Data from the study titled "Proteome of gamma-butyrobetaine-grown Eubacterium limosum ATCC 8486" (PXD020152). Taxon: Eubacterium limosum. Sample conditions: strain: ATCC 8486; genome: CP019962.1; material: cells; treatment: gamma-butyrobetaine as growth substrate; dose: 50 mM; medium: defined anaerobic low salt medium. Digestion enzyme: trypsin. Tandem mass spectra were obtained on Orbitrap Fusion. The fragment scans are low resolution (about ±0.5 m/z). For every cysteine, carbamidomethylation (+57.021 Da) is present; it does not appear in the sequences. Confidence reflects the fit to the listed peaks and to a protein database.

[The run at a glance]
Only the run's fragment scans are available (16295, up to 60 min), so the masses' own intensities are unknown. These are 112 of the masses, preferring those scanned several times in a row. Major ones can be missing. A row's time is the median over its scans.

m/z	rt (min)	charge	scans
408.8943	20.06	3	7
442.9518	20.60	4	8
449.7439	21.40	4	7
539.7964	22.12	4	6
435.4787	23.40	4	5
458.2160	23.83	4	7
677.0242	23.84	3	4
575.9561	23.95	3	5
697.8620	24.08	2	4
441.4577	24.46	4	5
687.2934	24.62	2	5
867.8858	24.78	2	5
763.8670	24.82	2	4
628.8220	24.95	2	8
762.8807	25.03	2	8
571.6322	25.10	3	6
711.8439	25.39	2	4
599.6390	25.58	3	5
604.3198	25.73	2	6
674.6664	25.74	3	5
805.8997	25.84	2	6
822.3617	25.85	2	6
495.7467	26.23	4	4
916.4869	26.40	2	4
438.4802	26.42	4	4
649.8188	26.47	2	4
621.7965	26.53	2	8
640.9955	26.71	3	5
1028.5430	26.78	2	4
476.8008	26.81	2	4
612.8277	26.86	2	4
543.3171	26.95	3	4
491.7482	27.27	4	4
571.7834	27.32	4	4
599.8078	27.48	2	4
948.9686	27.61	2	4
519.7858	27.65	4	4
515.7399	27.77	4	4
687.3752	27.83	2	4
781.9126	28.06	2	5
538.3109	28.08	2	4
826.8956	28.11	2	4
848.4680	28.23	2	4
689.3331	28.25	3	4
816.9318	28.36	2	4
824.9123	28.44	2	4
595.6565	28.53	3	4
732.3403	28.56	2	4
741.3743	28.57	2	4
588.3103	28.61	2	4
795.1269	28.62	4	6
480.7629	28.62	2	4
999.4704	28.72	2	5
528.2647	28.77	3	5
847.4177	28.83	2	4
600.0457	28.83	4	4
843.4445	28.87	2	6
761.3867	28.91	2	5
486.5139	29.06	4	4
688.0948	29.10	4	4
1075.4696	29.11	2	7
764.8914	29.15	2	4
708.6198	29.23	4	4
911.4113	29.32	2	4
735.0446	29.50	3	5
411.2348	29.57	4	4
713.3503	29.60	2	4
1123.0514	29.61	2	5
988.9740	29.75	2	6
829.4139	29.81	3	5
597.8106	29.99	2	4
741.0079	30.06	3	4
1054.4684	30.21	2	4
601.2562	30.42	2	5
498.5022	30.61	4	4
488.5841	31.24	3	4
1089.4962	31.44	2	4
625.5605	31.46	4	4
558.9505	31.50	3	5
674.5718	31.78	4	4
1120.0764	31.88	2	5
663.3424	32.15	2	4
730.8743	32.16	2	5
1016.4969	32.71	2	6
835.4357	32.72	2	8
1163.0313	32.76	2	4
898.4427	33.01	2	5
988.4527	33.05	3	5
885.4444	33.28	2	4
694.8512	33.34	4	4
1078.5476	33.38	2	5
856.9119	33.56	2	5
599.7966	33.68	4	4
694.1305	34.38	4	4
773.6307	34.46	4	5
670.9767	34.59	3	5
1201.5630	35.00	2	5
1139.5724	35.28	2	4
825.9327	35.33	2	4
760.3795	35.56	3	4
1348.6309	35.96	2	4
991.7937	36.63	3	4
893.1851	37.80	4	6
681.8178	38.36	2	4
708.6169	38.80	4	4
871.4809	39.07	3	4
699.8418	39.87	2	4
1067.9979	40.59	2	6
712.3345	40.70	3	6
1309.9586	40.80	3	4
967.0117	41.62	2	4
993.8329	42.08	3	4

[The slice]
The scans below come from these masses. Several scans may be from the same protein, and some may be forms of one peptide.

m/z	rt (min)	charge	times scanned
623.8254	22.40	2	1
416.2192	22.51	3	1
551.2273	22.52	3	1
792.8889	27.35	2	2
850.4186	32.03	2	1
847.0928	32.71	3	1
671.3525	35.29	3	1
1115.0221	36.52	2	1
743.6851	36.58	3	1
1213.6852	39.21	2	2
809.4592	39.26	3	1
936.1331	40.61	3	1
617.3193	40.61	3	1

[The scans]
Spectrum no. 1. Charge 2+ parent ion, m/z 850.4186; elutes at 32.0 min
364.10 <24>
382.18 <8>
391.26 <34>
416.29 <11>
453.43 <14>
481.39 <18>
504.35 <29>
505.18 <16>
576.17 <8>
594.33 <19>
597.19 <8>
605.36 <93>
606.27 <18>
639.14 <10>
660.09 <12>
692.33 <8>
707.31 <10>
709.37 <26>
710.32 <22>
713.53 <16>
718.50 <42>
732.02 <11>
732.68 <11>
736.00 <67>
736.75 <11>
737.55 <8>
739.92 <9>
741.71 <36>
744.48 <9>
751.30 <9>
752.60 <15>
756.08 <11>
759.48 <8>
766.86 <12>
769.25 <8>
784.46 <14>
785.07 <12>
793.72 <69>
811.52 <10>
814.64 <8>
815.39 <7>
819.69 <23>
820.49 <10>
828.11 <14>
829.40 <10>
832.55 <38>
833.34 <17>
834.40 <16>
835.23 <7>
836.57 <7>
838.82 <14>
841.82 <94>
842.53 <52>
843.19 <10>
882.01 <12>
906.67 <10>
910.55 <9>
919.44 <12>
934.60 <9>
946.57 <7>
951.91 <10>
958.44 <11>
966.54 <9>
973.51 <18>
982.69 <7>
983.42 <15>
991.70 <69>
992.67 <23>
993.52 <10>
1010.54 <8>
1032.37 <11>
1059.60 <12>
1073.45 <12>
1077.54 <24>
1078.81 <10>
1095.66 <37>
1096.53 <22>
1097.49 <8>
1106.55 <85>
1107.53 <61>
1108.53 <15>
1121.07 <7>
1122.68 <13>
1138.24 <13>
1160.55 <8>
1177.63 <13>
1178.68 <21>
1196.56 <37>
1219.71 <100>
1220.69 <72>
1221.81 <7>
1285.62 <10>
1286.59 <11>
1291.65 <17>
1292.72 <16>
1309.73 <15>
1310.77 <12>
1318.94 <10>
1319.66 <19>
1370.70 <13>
Matched peaks:
391.26 y3 +TDR
504.35 y4 +L
605.36 y5 +T
718.50 y6 +L
934.60 y8 +DT
991.70 y9 +G
1106.55 y10 +D
1219.71 y11 +I
660.09 y12++ +V
741.71 y13++ +Y
785.07 y14++ +S
382.18 b3 +MSY
481.39 b4 +V
594.33 b5 +I
709.37 b6 +D
1095.66 b10
1196.56 b11 +T
1309.73 b12 +L
364.10 b3-H2O
692.33 b6-NH3
1077.54 b10-H2O
1178.68 b11-H2O
1291.65 b12-H2O
841.82 prec-H2O++
606.27 y5 M+1
992.67 y9 M+1
1096.53 b10 M+1
1107.53 y10 M+1
1220.69 y11 M+1
1292.72 b12-H2O M+1
1310.77 b12 M+1
Best match: MSYVIDGDTLTLTDR, 90%
Protein: DUF5640 domain-containing protein (B2M23_03295, A0AAC9QRN2)

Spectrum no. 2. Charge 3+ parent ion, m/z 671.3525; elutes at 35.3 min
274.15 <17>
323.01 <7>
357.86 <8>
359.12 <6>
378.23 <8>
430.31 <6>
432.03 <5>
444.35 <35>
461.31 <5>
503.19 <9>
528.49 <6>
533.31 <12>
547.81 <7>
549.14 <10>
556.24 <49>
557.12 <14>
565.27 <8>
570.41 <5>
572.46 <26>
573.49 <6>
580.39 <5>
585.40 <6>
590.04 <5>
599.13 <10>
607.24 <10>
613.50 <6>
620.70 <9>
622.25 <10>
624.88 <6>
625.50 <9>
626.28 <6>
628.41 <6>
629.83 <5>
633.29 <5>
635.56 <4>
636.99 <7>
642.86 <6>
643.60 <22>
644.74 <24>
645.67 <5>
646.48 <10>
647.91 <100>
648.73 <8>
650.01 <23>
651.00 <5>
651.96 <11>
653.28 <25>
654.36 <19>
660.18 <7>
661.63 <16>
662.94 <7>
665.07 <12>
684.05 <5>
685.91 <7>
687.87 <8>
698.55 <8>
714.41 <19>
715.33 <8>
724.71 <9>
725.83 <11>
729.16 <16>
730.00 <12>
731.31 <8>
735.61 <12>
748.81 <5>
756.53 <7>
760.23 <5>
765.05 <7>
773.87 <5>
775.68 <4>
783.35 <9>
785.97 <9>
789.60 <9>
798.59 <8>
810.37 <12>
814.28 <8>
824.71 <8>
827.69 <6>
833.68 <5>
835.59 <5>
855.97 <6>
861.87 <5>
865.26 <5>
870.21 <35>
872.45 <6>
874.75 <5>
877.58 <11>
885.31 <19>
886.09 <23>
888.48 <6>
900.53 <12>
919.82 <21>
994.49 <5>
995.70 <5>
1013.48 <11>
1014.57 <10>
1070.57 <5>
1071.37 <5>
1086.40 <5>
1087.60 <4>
Matched peaks:
274.15 y2 +VR
444.35 y4 +GI
572.46 y5 +Q
643.60 y6 +A
714.41 y7 +A
357.86 y7++
900.53 y9 +DA
729.16 y14++
556.24 b5
653.28 b6 +P
1013.48 b9 +WSS
650.01 b12++ +VDA
870.21 b17++
919.82 b18++ +V
557.12 b5 M+1
573.49 y5 M+1
715.33 y7 M+1
Best match: LEELAPWSSVDAAAQGIVR, 99%
Protein: Anthranilate phosphoribosyltransferase (trpD, A0AAC9W475)

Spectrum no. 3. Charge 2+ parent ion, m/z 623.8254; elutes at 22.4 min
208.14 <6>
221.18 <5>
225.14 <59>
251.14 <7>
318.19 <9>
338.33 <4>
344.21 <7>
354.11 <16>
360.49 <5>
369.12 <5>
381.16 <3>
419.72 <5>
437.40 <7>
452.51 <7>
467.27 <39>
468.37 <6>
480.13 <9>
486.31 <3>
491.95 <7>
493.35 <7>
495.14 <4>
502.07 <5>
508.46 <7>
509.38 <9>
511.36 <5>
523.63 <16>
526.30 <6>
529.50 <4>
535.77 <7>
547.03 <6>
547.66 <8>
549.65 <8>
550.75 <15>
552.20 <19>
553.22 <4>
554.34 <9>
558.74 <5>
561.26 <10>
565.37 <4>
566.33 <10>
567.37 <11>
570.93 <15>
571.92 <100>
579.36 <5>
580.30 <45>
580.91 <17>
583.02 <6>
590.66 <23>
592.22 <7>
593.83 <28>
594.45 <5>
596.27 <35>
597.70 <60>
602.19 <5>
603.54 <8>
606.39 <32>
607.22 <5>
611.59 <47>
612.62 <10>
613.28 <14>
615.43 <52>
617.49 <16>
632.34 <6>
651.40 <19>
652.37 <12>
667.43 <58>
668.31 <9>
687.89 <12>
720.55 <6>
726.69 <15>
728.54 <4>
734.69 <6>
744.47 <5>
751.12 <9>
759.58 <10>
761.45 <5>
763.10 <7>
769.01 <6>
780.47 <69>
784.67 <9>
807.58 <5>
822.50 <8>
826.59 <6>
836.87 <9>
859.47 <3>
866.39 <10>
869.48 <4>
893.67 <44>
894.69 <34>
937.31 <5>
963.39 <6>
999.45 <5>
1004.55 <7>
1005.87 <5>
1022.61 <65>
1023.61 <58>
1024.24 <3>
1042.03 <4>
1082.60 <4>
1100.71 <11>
Matched peaks:
381.16 y3 +AYK
509.38 y5 +GA
596.27 y6 +S
667.43 y7 +A
780.47 y8 +I
893.67 y9 +L
1022.61 y10 +E
225.14 b2 +SH
354.11 b3 +E
467.27 b4 +L
580.30 b5 +I
651.40 b6 +A
866.39 b9 +SGA
1100.71 b11 +AY
579.36 y6-NH3
1004.55 y10-H2O
1082.60 b11-H2O
468.37 b4 M+1
668.31 y7 M+1
Best match: SHELIASGAAYK, 99%
Protein: Anthranilate phosphoribosyltransferase (trpD, A0AAC9W475)

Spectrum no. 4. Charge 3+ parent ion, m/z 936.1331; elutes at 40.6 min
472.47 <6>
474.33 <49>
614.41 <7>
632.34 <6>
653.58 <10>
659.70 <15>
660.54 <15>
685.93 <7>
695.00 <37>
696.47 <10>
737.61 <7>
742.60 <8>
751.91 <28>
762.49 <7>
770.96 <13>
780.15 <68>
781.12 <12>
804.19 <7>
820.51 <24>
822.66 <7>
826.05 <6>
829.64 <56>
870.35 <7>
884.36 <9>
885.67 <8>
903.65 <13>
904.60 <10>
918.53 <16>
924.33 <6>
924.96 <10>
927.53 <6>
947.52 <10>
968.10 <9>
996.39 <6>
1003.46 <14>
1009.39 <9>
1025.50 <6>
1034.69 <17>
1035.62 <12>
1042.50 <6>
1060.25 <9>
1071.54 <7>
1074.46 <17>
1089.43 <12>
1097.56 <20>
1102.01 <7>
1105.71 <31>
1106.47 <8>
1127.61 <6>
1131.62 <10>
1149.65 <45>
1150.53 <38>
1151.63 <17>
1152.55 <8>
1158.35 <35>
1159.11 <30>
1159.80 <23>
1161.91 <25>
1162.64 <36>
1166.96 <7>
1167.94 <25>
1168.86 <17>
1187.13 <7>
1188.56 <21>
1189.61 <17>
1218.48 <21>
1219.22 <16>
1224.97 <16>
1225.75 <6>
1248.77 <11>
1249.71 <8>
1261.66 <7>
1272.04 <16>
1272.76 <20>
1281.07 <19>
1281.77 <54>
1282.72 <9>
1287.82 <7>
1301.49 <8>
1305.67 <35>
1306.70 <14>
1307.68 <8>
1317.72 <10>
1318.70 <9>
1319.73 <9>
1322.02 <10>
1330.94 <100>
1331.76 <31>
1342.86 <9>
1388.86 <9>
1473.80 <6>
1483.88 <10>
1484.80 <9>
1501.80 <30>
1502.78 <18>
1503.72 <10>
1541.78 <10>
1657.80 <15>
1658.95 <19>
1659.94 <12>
Matched peaks:
474.33 y4
660.54 y6 +SV
820.51 y7 +C
1034.69 y9 +VD
1149.65 y10 +D
1248.77 y11 +V
1305.67 y12 +G
653.58 y12++
1009.39 y19++
632.34 b6
1089.43 b11
1188.56 b12 +V
1317.72 b13 +E
659.70 b13++
695.00 b14++ +A
1501.80 b15 +L
780.15 b16++ +G
1657.80 b17 +V
829.64 b17++
1281.07 b25++
1330.94 b26++ +V
1131.62 y10-H2O
614.41 b6-H2O
1071.54 b11-H2O
685.93 b14-H2O++
742.60 b15-H2O++
770.96 b16-H2O++
927.53 b19-H2O++
1158.35 b23-H2O++
762.49 a8
1035.62 y9 M+1
1150.53 y10 M+1
1189.61 b12 M+1
1249.71 y11 M+1
1306.70 y12 M+1
1318.70 b13 M+1
1502.78 b15 M+1
1658.95 b17 M+1
Best match: ALTSVCGTIDAVEALGVDVDCSVDIVK, 60% / ALTSVCGTIDAVEALGVDVDCSVEVVK, 35%
More than one peptide fits the precursor and some of the fragments.
Protein: Anthranilate phosphoribosyltransferase (trpD, A0AAC9W475), if the peptide is right

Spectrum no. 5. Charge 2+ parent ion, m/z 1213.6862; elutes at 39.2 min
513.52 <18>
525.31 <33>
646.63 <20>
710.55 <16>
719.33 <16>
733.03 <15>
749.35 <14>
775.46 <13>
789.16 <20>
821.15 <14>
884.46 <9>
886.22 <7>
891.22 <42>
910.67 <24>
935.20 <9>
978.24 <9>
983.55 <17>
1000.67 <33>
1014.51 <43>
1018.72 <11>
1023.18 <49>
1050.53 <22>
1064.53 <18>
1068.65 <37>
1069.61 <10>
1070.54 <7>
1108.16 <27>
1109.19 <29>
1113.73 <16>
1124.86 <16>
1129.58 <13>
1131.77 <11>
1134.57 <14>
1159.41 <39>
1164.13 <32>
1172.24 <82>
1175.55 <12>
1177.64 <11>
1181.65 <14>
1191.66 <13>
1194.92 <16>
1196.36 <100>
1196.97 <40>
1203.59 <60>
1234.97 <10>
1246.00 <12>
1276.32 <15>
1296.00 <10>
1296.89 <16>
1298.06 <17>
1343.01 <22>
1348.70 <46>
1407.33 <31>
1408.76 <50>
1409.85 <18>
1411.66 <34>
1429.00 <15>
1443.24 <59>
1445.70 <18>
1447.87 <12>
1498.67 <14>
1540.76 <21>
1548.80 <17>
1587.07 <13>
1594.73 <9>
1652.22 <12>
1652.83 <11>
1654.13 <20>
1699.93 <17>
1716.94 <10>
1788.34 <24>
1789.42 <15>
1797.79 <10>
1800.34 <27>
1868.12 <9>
Matched peaks:
525.31 y5
710.55 y7 +AN
910.67 y9 +SL
1068.65 y11 +SA
1181.65 y12 +I
1296.00 y13 +N
1408.76 y14 +L
1594.73 y16 +SV
1652.22 y17 +G
1164.13 y23++
775.46 b7
1018.72 b10 +GSV
1131.77 b11 +L
1445.70 b14 +NIS
1716.94 b17 +ASL
1050.53 y11-H2O
1868.12 y19-H2O
1113.73 b11-H2O
1699.93 b17-NH3
513.52 a5
1069.61 y11 M+1
1409.85 y14 M+1
Best match: VLSQISFGSVLNISASLANPALPK, 99%
Protein: Anthranilate phosphoribosyltransferase (trpD, A0AAC9W475)

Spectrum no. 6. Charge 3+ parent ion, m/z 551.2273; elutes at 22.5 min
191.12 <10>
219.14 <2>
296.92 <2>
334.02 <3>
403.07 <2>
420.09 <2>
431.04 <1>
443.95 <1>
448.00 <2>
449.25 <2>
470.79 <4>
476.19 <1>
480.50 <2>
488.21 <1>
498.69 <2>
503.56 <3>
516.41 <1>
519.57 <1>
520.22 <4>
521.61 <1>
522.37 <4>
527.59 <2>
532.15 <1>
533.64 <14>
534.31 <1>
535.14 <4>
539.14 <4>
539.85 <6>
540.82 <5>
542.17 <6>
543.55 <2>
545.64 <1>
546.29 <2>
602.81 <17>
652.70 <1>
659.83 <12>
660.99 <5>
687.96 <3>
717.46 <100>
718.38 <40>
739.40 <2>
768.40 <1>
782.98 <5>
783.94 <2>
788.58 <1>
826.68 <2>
Matched peaks:
602.81 y9++
659.83 y10++ +N
717.46 y11++ +D
782.98 y12++ +M
219.14 b2 +SM
334.02 b3 +D
448.00 b4 +N
739.40 b12++
191.12 a2
Best match: SMDNPEEMEEERR, 99%
Protein: ATP-dependent DNA helicase (pcrA, A0AAC9QUP8)

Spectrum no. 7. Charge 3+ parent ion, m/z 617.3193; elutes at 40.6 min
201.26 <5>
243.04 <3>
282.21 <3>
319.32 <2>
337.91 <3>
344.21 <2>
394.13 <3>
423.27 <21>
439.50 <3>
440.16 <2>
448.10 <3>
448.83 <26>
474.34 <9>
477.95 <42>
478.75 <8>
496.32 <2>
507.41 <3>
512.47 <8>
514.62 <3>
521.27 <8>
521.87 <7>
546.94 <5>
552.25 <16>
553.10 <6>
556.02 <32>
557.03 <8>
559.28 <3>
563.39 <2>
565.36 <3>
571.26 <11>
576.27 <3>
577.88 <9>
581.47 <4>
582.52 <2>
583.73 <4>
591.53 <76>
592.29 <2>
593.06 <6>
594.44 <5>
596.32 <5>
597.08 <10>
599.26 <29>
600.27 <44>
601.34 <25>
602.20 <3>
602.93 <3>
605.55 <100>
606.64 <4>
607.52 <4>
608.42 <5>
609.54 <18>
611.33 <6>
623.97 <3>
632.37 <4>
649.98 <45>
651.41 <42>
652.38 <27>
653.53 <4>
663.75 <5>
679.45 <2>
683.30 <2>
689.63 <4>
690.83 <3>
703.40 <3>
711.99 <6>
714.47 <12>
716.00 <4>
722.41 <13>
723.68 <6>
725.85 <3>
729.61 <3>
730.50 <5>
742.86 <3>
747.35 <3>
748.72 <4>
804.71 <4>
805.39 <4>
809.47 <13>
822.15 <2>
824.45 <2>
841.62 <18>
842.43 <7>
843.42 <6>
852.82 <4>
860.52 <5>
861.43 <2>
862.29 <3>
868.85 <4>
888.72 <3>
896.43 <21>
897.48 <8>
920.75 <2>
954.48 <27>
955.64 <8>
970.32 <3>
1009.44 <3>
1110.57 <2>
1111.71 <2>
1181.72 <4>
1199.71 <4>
Matched peaks:
423.27 y3 +FEK
552.25 y4 +E
651.41 y5 +V
722.41 y6 +A
809.47 y7 +S
896.43 y8 +S
448.83 y8++
599.26 b5
954.48 b8 +ELI
477.95 b8++
521.27 b9++ +S
1199.71 b11 +SA
600.27 b11++
649.98 b12++ +V
714.47 b13++ +E
824.45 b7-NH3
556.02 b10-H2O++
591.53 b11-H2O++
571.26 a5
553.10 y4 M+1
897.48 y8 M+1
955.64 b8 M+1
Best match: IENLEELISSAVEFEK, 99%
Protein: ATP-dependent DNA helicase (pcrA, A0AAC9QUP8)

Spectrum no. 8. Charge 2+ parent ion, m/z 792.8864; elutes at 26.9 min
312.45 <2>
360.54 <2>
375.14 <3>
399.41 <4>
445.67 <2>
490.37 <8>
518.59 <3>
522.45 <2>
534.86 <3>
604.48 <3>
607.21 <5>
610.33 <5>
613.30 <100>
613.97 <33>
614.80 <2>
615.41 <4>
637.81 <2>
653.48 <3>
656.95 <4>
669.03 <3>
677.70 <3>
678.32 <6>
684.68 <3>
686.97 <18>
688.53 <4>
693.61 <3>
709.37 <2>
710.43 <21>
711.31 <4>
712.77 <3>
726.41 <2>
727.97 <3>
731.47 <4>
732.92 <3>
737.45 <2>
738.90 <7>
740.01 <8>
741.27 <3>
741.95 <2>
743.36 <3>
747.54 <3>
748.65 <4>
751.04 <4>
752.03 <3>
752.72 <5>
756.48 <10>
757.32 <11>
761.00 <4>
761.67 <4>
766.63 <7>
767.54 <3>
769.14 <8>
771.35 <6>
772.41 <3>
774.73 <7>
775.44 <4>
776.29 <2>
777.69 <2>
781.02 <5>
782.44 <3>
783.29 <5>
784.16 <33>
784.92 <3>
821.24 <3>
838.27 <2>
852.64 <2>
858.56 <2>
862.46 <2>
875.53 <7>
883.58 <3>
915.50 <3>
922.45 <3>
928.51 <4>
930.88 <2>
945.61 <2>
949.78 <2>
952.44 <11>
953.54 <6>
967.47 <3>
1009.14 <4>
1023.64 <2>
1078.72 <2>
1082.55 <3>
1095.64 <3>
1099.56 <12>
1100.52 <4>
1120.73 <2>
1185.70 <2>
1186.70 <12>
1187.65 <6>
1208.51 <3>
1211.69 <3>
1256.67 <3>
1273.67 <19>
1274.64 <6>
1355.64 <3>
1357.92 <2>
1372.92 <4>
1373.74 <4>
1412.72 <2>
Matched peaks:
490.37 y4
653.48 y5 +Y
710.43 y6 +G
952.44 y8 +NQ
1099.56 y9 +F
1186.70 y10 +S
1273.67 y11 +S
686.97 y12++ +V
399.41 b4
747.54 b7 +SFN
875.53 b8 +Q
1095.64 b10 +GY
1082.55 y9-NH3
1256.67 y11-NH3
1355.64 y12-NH3
615.41 b6-H2O
858.56 b8-NH3
915.50 b9-NH3
1078.72 b10-NH3
784.16 prec-H2O++
711.31 y6 M+1
953.54 y8 M+1
1100.52 y9 M+1
1187.65 y10 M+1
1274.64 y11 M+1
Best match: IVVSSFNQGYDEAR, 99%
Protein: ATP-dependent DNA helicase (pcrA, A0AAC9QUP8)

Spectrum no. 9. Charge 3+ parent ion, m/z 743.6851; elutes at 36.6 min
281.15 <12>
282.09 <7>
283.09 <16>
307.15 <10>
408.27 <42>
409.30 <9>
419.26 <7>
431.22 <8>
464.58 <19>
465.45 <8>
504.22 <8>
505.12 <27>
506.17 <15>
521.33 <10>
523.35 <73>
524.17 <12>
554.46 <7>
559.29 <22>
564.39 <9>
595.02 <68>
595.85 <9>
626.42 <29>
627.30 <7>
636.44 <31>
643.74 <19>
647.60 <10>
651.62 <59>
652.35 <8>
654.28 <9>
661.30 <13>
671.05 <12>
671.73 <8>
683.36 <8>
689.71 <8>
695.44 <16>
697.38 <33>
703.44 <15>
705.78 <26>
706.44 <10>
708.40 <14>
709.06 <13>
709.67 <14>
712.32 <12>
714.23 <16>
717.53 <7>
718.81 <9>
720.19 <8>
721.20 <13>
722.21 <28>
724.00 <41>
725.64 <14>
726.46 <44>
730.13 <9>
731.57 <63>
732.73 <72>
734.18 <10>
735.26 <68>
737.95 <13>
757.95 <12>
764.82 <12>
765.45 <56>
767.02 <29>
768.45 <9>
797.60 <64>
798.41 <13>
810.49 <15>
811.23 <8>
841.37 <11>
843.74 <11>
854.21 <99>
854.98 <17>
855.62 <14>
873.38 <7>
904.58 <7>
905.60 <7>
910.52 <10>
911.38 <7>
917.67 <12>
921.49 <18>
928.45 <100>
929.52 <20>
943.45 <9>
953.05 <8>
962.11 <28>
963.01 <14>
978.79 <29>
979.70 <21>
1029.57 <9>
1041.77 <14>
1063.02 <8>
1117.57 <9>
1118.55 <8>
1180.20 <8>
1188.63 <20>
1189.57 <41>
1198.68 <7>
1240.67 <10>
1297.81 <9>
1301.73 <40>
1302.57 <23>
Matched peaks:
307.15 y2 +CK
408.27 y3 +T
523.35 y4 +D
636.44 y5 +I
765.45 y6 +E
928.45 y7 +Y
521.33 y8++ +I
767.02 y13++
626.42 b7
697.38 b8 +A
1117.57 b12
559.29 b12++
1188.63 b13 +A
595.02 b13++
1301.73 b14 +I
651.62 b14++
732.73 b15++ +Y
797.60 b16++ +E
854.21 b17++ +I
962.11 b19++ +DT
910.52 y7-H2O
724.00 b15-H2O++
953.05 b19-H2O++
726.46 a9
409.30 y3 M+1
524.17 y4 M+1
627.30 b7 M+1
911.38 y7-H2O M+1
929.52 y7 M+1
1118.55 b12 M+1
1302.57 b14 M+1
Best match: GPTAAEVAGSFEAIYEIDTCK, 99%
Protein: Anthranilate phosphoribosyltransferase (trpD, A0AAC9W475)

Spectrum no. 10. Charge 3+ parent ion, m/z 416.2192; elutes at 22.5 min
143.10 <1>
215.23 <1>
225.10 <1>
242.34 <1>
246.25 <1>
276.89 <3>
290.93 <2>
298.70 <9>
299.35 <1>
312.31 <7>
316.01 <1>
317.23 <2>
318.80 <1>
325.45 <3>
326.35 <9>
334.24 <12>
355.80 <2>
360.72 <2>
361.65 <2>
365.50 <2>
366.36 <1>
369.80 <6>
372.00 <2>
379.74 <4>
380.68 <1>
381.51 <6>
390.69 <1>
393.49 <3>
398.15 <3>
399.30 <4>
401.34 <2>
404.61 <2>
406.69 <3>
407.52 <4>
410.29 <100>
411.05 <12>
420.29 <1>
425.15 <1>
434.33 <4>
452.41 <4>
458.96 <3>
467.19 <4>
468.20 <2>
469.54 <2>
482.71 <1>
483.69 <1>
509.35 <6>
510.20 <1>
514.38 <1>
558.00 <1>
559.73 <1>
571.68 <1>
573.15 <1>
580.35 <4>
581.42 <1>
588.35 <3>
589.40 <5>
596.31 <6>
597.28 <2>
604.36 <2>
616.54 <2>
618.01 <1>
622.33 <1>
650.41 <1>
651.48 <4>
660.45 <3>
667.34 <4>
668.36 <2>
Same neutral mass as scan 3, at another charge and at about the same time. Recurring here: that scan's b4, b6, y5, y6 and y7.
Matched peaks:
452.41 y4
509.35 y5 +G
596.31 y6 +S
298.70 y6++
667.34 y7 +A
334.24 y7++
467.19 b4
651.48 b6 +IA
369.80 b7++ +S
326.35 b6++ or a3
410.29 prec-H2O+++
510.20 y5 M+1
597.28 y6 M+1
Best match: SHELIASGAAYK, 99%
Protein: Anthranilate phosphoribosyltransferase (trpD, A0AAC9W475)

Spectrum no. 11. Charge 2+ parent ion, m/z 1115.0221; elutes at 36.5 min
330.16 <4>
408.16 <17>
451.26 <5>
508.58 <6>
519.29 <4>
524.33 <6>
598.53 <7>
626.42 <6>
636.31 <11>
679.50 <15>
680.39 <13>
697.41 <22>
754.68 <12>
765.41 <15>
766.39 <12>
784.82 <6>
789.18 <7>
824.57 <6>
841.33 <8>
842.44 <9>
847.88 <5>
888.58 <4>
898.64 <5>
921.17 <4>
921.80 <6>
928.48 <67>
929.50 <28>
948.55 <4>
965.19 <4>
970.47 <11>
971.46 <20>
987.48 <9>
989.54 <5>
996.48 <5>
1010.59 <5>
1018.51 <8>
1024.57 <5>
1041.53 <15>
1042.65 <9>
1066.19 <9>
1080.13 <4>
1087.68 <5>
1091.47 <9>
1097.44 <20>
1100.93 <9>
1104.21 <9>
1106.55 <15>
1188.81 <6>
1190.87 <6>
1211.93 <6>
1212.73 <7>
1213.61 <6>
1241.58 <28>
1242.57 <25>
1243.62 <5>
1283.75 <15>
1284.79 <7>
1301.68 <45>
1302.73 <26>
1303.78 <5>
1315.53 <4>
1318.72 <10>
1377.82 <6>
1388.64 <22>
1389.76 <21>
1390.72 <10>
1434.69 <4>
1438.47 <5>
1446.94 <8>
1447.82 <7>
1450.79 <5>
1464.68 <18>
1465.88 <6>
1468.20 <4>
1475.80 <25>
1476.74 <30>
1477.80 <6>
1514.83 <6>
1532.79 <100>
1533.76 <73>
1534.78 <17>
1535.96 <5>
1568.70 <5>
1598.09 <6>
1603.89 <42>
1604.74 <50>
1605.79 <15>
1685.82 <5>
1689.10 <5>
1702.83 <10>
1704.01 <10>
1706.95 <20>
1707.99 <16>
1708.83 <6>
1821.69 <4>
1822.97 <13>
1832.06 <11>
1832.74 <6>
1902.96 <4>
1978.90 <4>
Same neutral mass as scan 9, at another charge and at about the same time. The peaks in common include scan 9's b7, b8, b14, y3, y5, y6 and y7.
Matched peaks:
408.16 y3 +TCK
636.31 y5 +ID
765.41 y6 +E
928.48 y7 +Y
1041.53 y8 +I
1241.58 y10 +EA
1388.64 y11 +F
1475.80 y12 +S
1532.79 y13 +G
1603.89 y14 +A
1702.83 y15 +V
1832.06 y16 +E
1902.96 y17 +A
987.48 y18++ +A
626.42 b7
697.41 b8 +A
841.33 b10 +GS
1301.68 b14
1464.68 b15 +Y
1706.95 b17 +EI
1024.57 y8-NH3
1514.83 y13-H2O
1685.82 y15-NH3
679.50 b8-H2O
970.47 b11-H2O
1283.75 b14-H2O
929.50 y7 M+1
1042.65 y8 M+1
1242.57 y10 M+1
1284.79 b14-H2O M+1
1302.73 b14 M+1
1389.76 y11 M+1
1465.88 b15 M+1
1533.76 y13 M+1
1604.74 y14 M+1
1704.01 y15 M+1
1707.99 b17 M+1
Best match: GPTAAEVAGSFEAIYEIDTCK, 99%
Protein: Anthranilate phosphoribosyltransferase (trpD, A0AAC9W475)

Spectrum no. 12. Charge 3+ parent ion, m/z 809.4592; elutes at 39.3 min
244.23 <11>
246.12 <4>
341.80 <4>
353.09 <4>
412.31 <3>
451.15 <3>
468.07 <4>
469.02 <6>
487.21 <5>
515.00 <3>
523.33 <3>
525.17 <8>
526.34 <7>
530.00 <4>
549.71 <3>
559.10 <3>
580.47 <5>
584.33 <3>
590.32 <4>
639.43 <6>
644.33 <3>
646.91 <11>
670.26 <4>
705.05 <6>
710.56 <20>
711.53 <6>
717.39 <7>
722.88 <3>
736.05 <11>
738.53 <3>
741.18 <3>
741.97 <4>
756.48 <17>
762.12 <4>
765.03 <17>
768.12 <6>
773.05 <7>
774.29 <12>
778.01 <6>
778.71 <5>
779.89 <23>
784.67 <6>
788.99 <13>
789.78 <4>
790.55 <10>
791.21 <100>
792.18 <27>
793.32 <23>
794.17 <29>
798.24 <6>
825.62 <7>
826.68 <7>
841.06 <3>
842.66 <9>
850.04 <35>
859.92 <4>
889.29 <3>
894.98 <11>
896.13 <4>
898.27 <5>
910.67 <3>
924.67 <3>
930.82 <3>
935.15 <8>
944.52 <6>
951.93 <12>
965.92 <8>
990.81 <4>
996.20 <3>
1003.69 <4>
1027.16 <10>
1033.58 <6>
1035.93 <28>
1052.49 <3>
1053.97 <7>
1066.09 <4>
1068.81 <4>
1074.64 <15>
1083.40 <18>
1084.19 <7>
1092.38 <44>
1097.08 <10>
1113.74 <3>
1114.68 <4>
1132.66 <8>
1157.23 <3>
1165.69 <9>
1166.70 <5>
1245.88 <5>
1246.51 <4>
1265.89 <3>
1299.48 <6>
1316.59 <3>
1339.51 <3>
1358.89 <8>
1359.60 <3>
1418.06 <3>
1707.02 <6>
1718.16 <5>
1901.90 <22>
The same neutral mass as scan 5, in a different charge state and at about the same time. Recurring here: that scan's y5, y7, y9 and y11.
Matched peaks:
244.23 y2 +PK
525.17 y5 +PAL
639.43 y6 +N
710.56 y7 +A
412.31 y8++ +L
910.67 y9 +S
1068.81 y11 +SA
705.05 y14++ +LNI
798.24 y16++ +SV
1245.88 b12
1358.89 b13 +I
894.98 b18++
1901.90 b19 +N
951.93 b19++
1035.93 b21++ +PA
1092.38 b22++ +L
788.99 y16-H2O++
523.33 b5-H2O
1113.74 b11-H2O
1114.68 b11-NH3
850.04 b17-H2O++
1083.40 b22-H2O++
711.53 y7 M+1
Best match: VLSQISFGSVLNISASLANPALPK, 90%
Protein: Anthranilate phosphoribosyltransferase (trpD, A0AAC9W475)

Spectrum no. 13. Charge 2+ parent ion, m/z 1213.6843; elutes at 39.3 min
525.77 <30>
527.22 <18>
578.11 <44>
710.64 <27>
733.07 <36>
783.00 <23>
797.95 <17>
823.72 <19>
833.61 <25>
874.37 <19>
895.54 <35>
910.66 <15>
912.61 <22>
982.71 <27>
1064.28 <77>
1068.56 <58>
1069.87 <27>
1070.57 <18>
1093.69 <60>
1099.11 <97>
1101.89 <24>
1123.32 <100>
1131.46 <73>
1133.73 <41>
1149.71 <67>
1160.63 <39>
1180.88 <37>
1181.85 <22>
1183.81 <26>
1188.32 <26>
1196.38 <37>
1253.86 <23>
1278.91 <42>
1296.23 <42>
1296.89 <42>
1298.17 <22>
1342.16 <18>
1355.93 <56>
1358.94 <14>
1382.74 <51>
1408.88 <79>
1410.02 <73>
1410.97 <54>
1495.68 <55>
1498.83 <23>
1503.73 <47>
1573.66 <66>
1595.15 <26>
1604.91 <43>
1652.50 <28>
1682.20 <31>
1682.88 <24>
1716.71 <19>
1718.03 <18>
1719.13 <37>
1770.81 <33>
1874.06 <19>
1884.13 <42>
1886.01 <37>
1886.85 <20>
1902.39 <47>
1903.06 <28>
Same neutral mass as scan 12, at another charge and at about the same time. The peaks in common include scan 12's b13, y7, y9, y11 and y16++.
Matched peaks:
710.64 y7
823.72 y8 +L
910.66 y9 +S
1068.56 y11 +SA
1408.88 y14 +LNI
1595.15 y16 +SV
797.95 y16++
1886.01 y19 +SFG
1064.28 y21++ +QI
1131.46 b11
1358.94 b13 +NI
1498.83 b15-H2O
1884.13 b19-H2O
1874.06 a19
1410.02 y14 M+1
1886.85 y19 M+1
Best match: VLSQISFGSVLNISASLANPALPK, 90%
Protein: Anthranilate phosphoribosyltransferase (trpD, A0AAC9W475)

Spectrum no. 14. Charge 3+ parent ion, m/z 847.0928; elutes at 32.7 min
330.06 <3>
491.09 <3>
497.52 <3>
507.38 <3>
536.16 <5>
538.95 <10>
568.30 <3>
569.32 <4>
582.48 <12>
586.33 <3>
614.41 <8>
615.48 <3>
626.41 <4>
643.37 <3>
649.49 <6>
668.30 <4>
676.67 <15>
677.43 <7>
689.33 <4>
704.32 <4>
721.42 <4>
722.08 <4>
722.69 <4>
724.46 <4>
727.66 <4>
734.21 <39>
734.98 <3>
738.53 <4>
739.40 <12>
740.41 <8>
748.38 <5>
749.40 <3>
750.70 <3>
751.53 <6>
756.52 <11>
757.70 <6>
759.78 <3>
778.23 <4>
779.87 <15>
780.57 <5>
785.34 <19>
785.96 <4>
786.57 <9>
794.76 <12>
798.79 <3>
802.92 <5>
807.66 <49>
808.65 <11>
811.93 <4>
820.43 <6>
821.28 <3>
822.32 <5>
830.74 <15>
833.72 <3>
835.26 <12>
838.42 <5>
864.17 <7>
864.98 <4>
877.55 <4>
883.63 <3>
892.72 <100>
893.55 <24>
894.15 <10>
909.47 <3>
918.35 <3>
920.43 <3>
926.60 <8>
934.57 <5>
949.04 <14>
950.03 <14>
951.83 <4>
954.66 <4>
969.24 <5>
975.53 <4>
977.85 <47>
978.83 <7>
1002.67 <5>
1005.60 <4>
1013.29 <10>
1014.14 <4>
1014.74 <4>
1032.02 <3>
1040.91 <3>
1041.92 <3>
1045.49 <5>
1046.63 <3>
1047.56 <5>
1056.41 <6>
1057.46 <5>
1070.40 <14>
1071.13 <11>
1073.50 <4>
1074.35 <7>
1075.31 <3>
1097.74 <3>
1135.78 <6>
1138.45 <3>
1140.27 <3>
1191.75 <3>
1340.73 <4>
Matched peaks:
751.53 y7
582.48 y11++
676.67 y13++ +GM
734.21 y14++ +N(+0.98)
807.66 y15++ +F
892.72 y17++ +GI
949.04 y18++ +I
977.85 y19++ +G
1013.29 y20++ +A
1070.40 y21++ +N
794.76 y23+++ +IE
586.33 b6
643.37 b7 +G
756.52 b8 +I
926.60 b10 +GI
1073.50 b11 +F
739.40 b8-NH3
785.34 a9
538.95 y10++ or y15+++
757.70 b8 M+1
Best match: ASIENAGIGIFN(+0.98)GMSPEVHPTALGR, 80%
Protein: Anthranilate phosphoribosyltransferase (trpD, A0AAC9W475), if the peptide is right

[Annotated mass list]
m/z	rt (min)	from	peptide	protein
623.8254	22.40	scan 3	SHELIASGAAYK	trpD
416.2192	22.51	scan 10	SHELIASGAAYK	trpD
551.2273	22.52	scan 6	SMDNPEEMEEERR	pcrA
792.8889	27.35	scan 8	IVVSSFNQGYDEAR	pcrA
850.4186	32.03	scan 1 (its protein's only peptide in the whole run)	MSYVIDGDTLTLTDR	DUF5640 domain-containing protein (A0AAC9QRN2) (rests on one peptide)
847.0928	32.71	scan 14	ASIENAGIGIFN(+0.98)GMSPEVHPTALGR (uncertain)	trpD, if the peptide is right
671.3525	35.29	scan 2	LEELAPWSSVDAAAQGIVR	trpD
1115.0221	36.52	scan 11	GPTAAEVAGSFEAIYEIDTCK	trpD
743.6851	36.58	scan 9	GPTAAEVAGSFEAIYEIDTCK	trpD
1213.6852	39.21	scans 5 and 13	VLSQISFGSVLNISASLANPALPK	trpD
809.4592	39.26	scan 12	VLSQISFGSVLNISASLANPALPK	trpD
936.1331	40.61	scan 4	ALTSVCGTIDAVEALGVDVDCSVDIVK (uncertain)	trpD, if the peptide is right
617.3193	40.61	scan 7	IENLEELISSAVEFEK	pcrA

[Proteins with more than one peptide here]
- Scans 2, 3, 5, 9, 10, 11, 12 and 13: 4 peptides of Anthranilate phosphoribosyltransferase (trpD, A0AAC9W475). These scans cover residues 55-75, 174-197, 273-291 and 329-340 of its 369 residues. Scans 4 and 14 may belong here too.
- Scans 6, 7 and 8: 3 peptides of ATP-dependent DNA helicase (pcrA, A0AAC9QUP8). These scans cover residues 317-330, 506-521 and 582-594 of its 734 residues.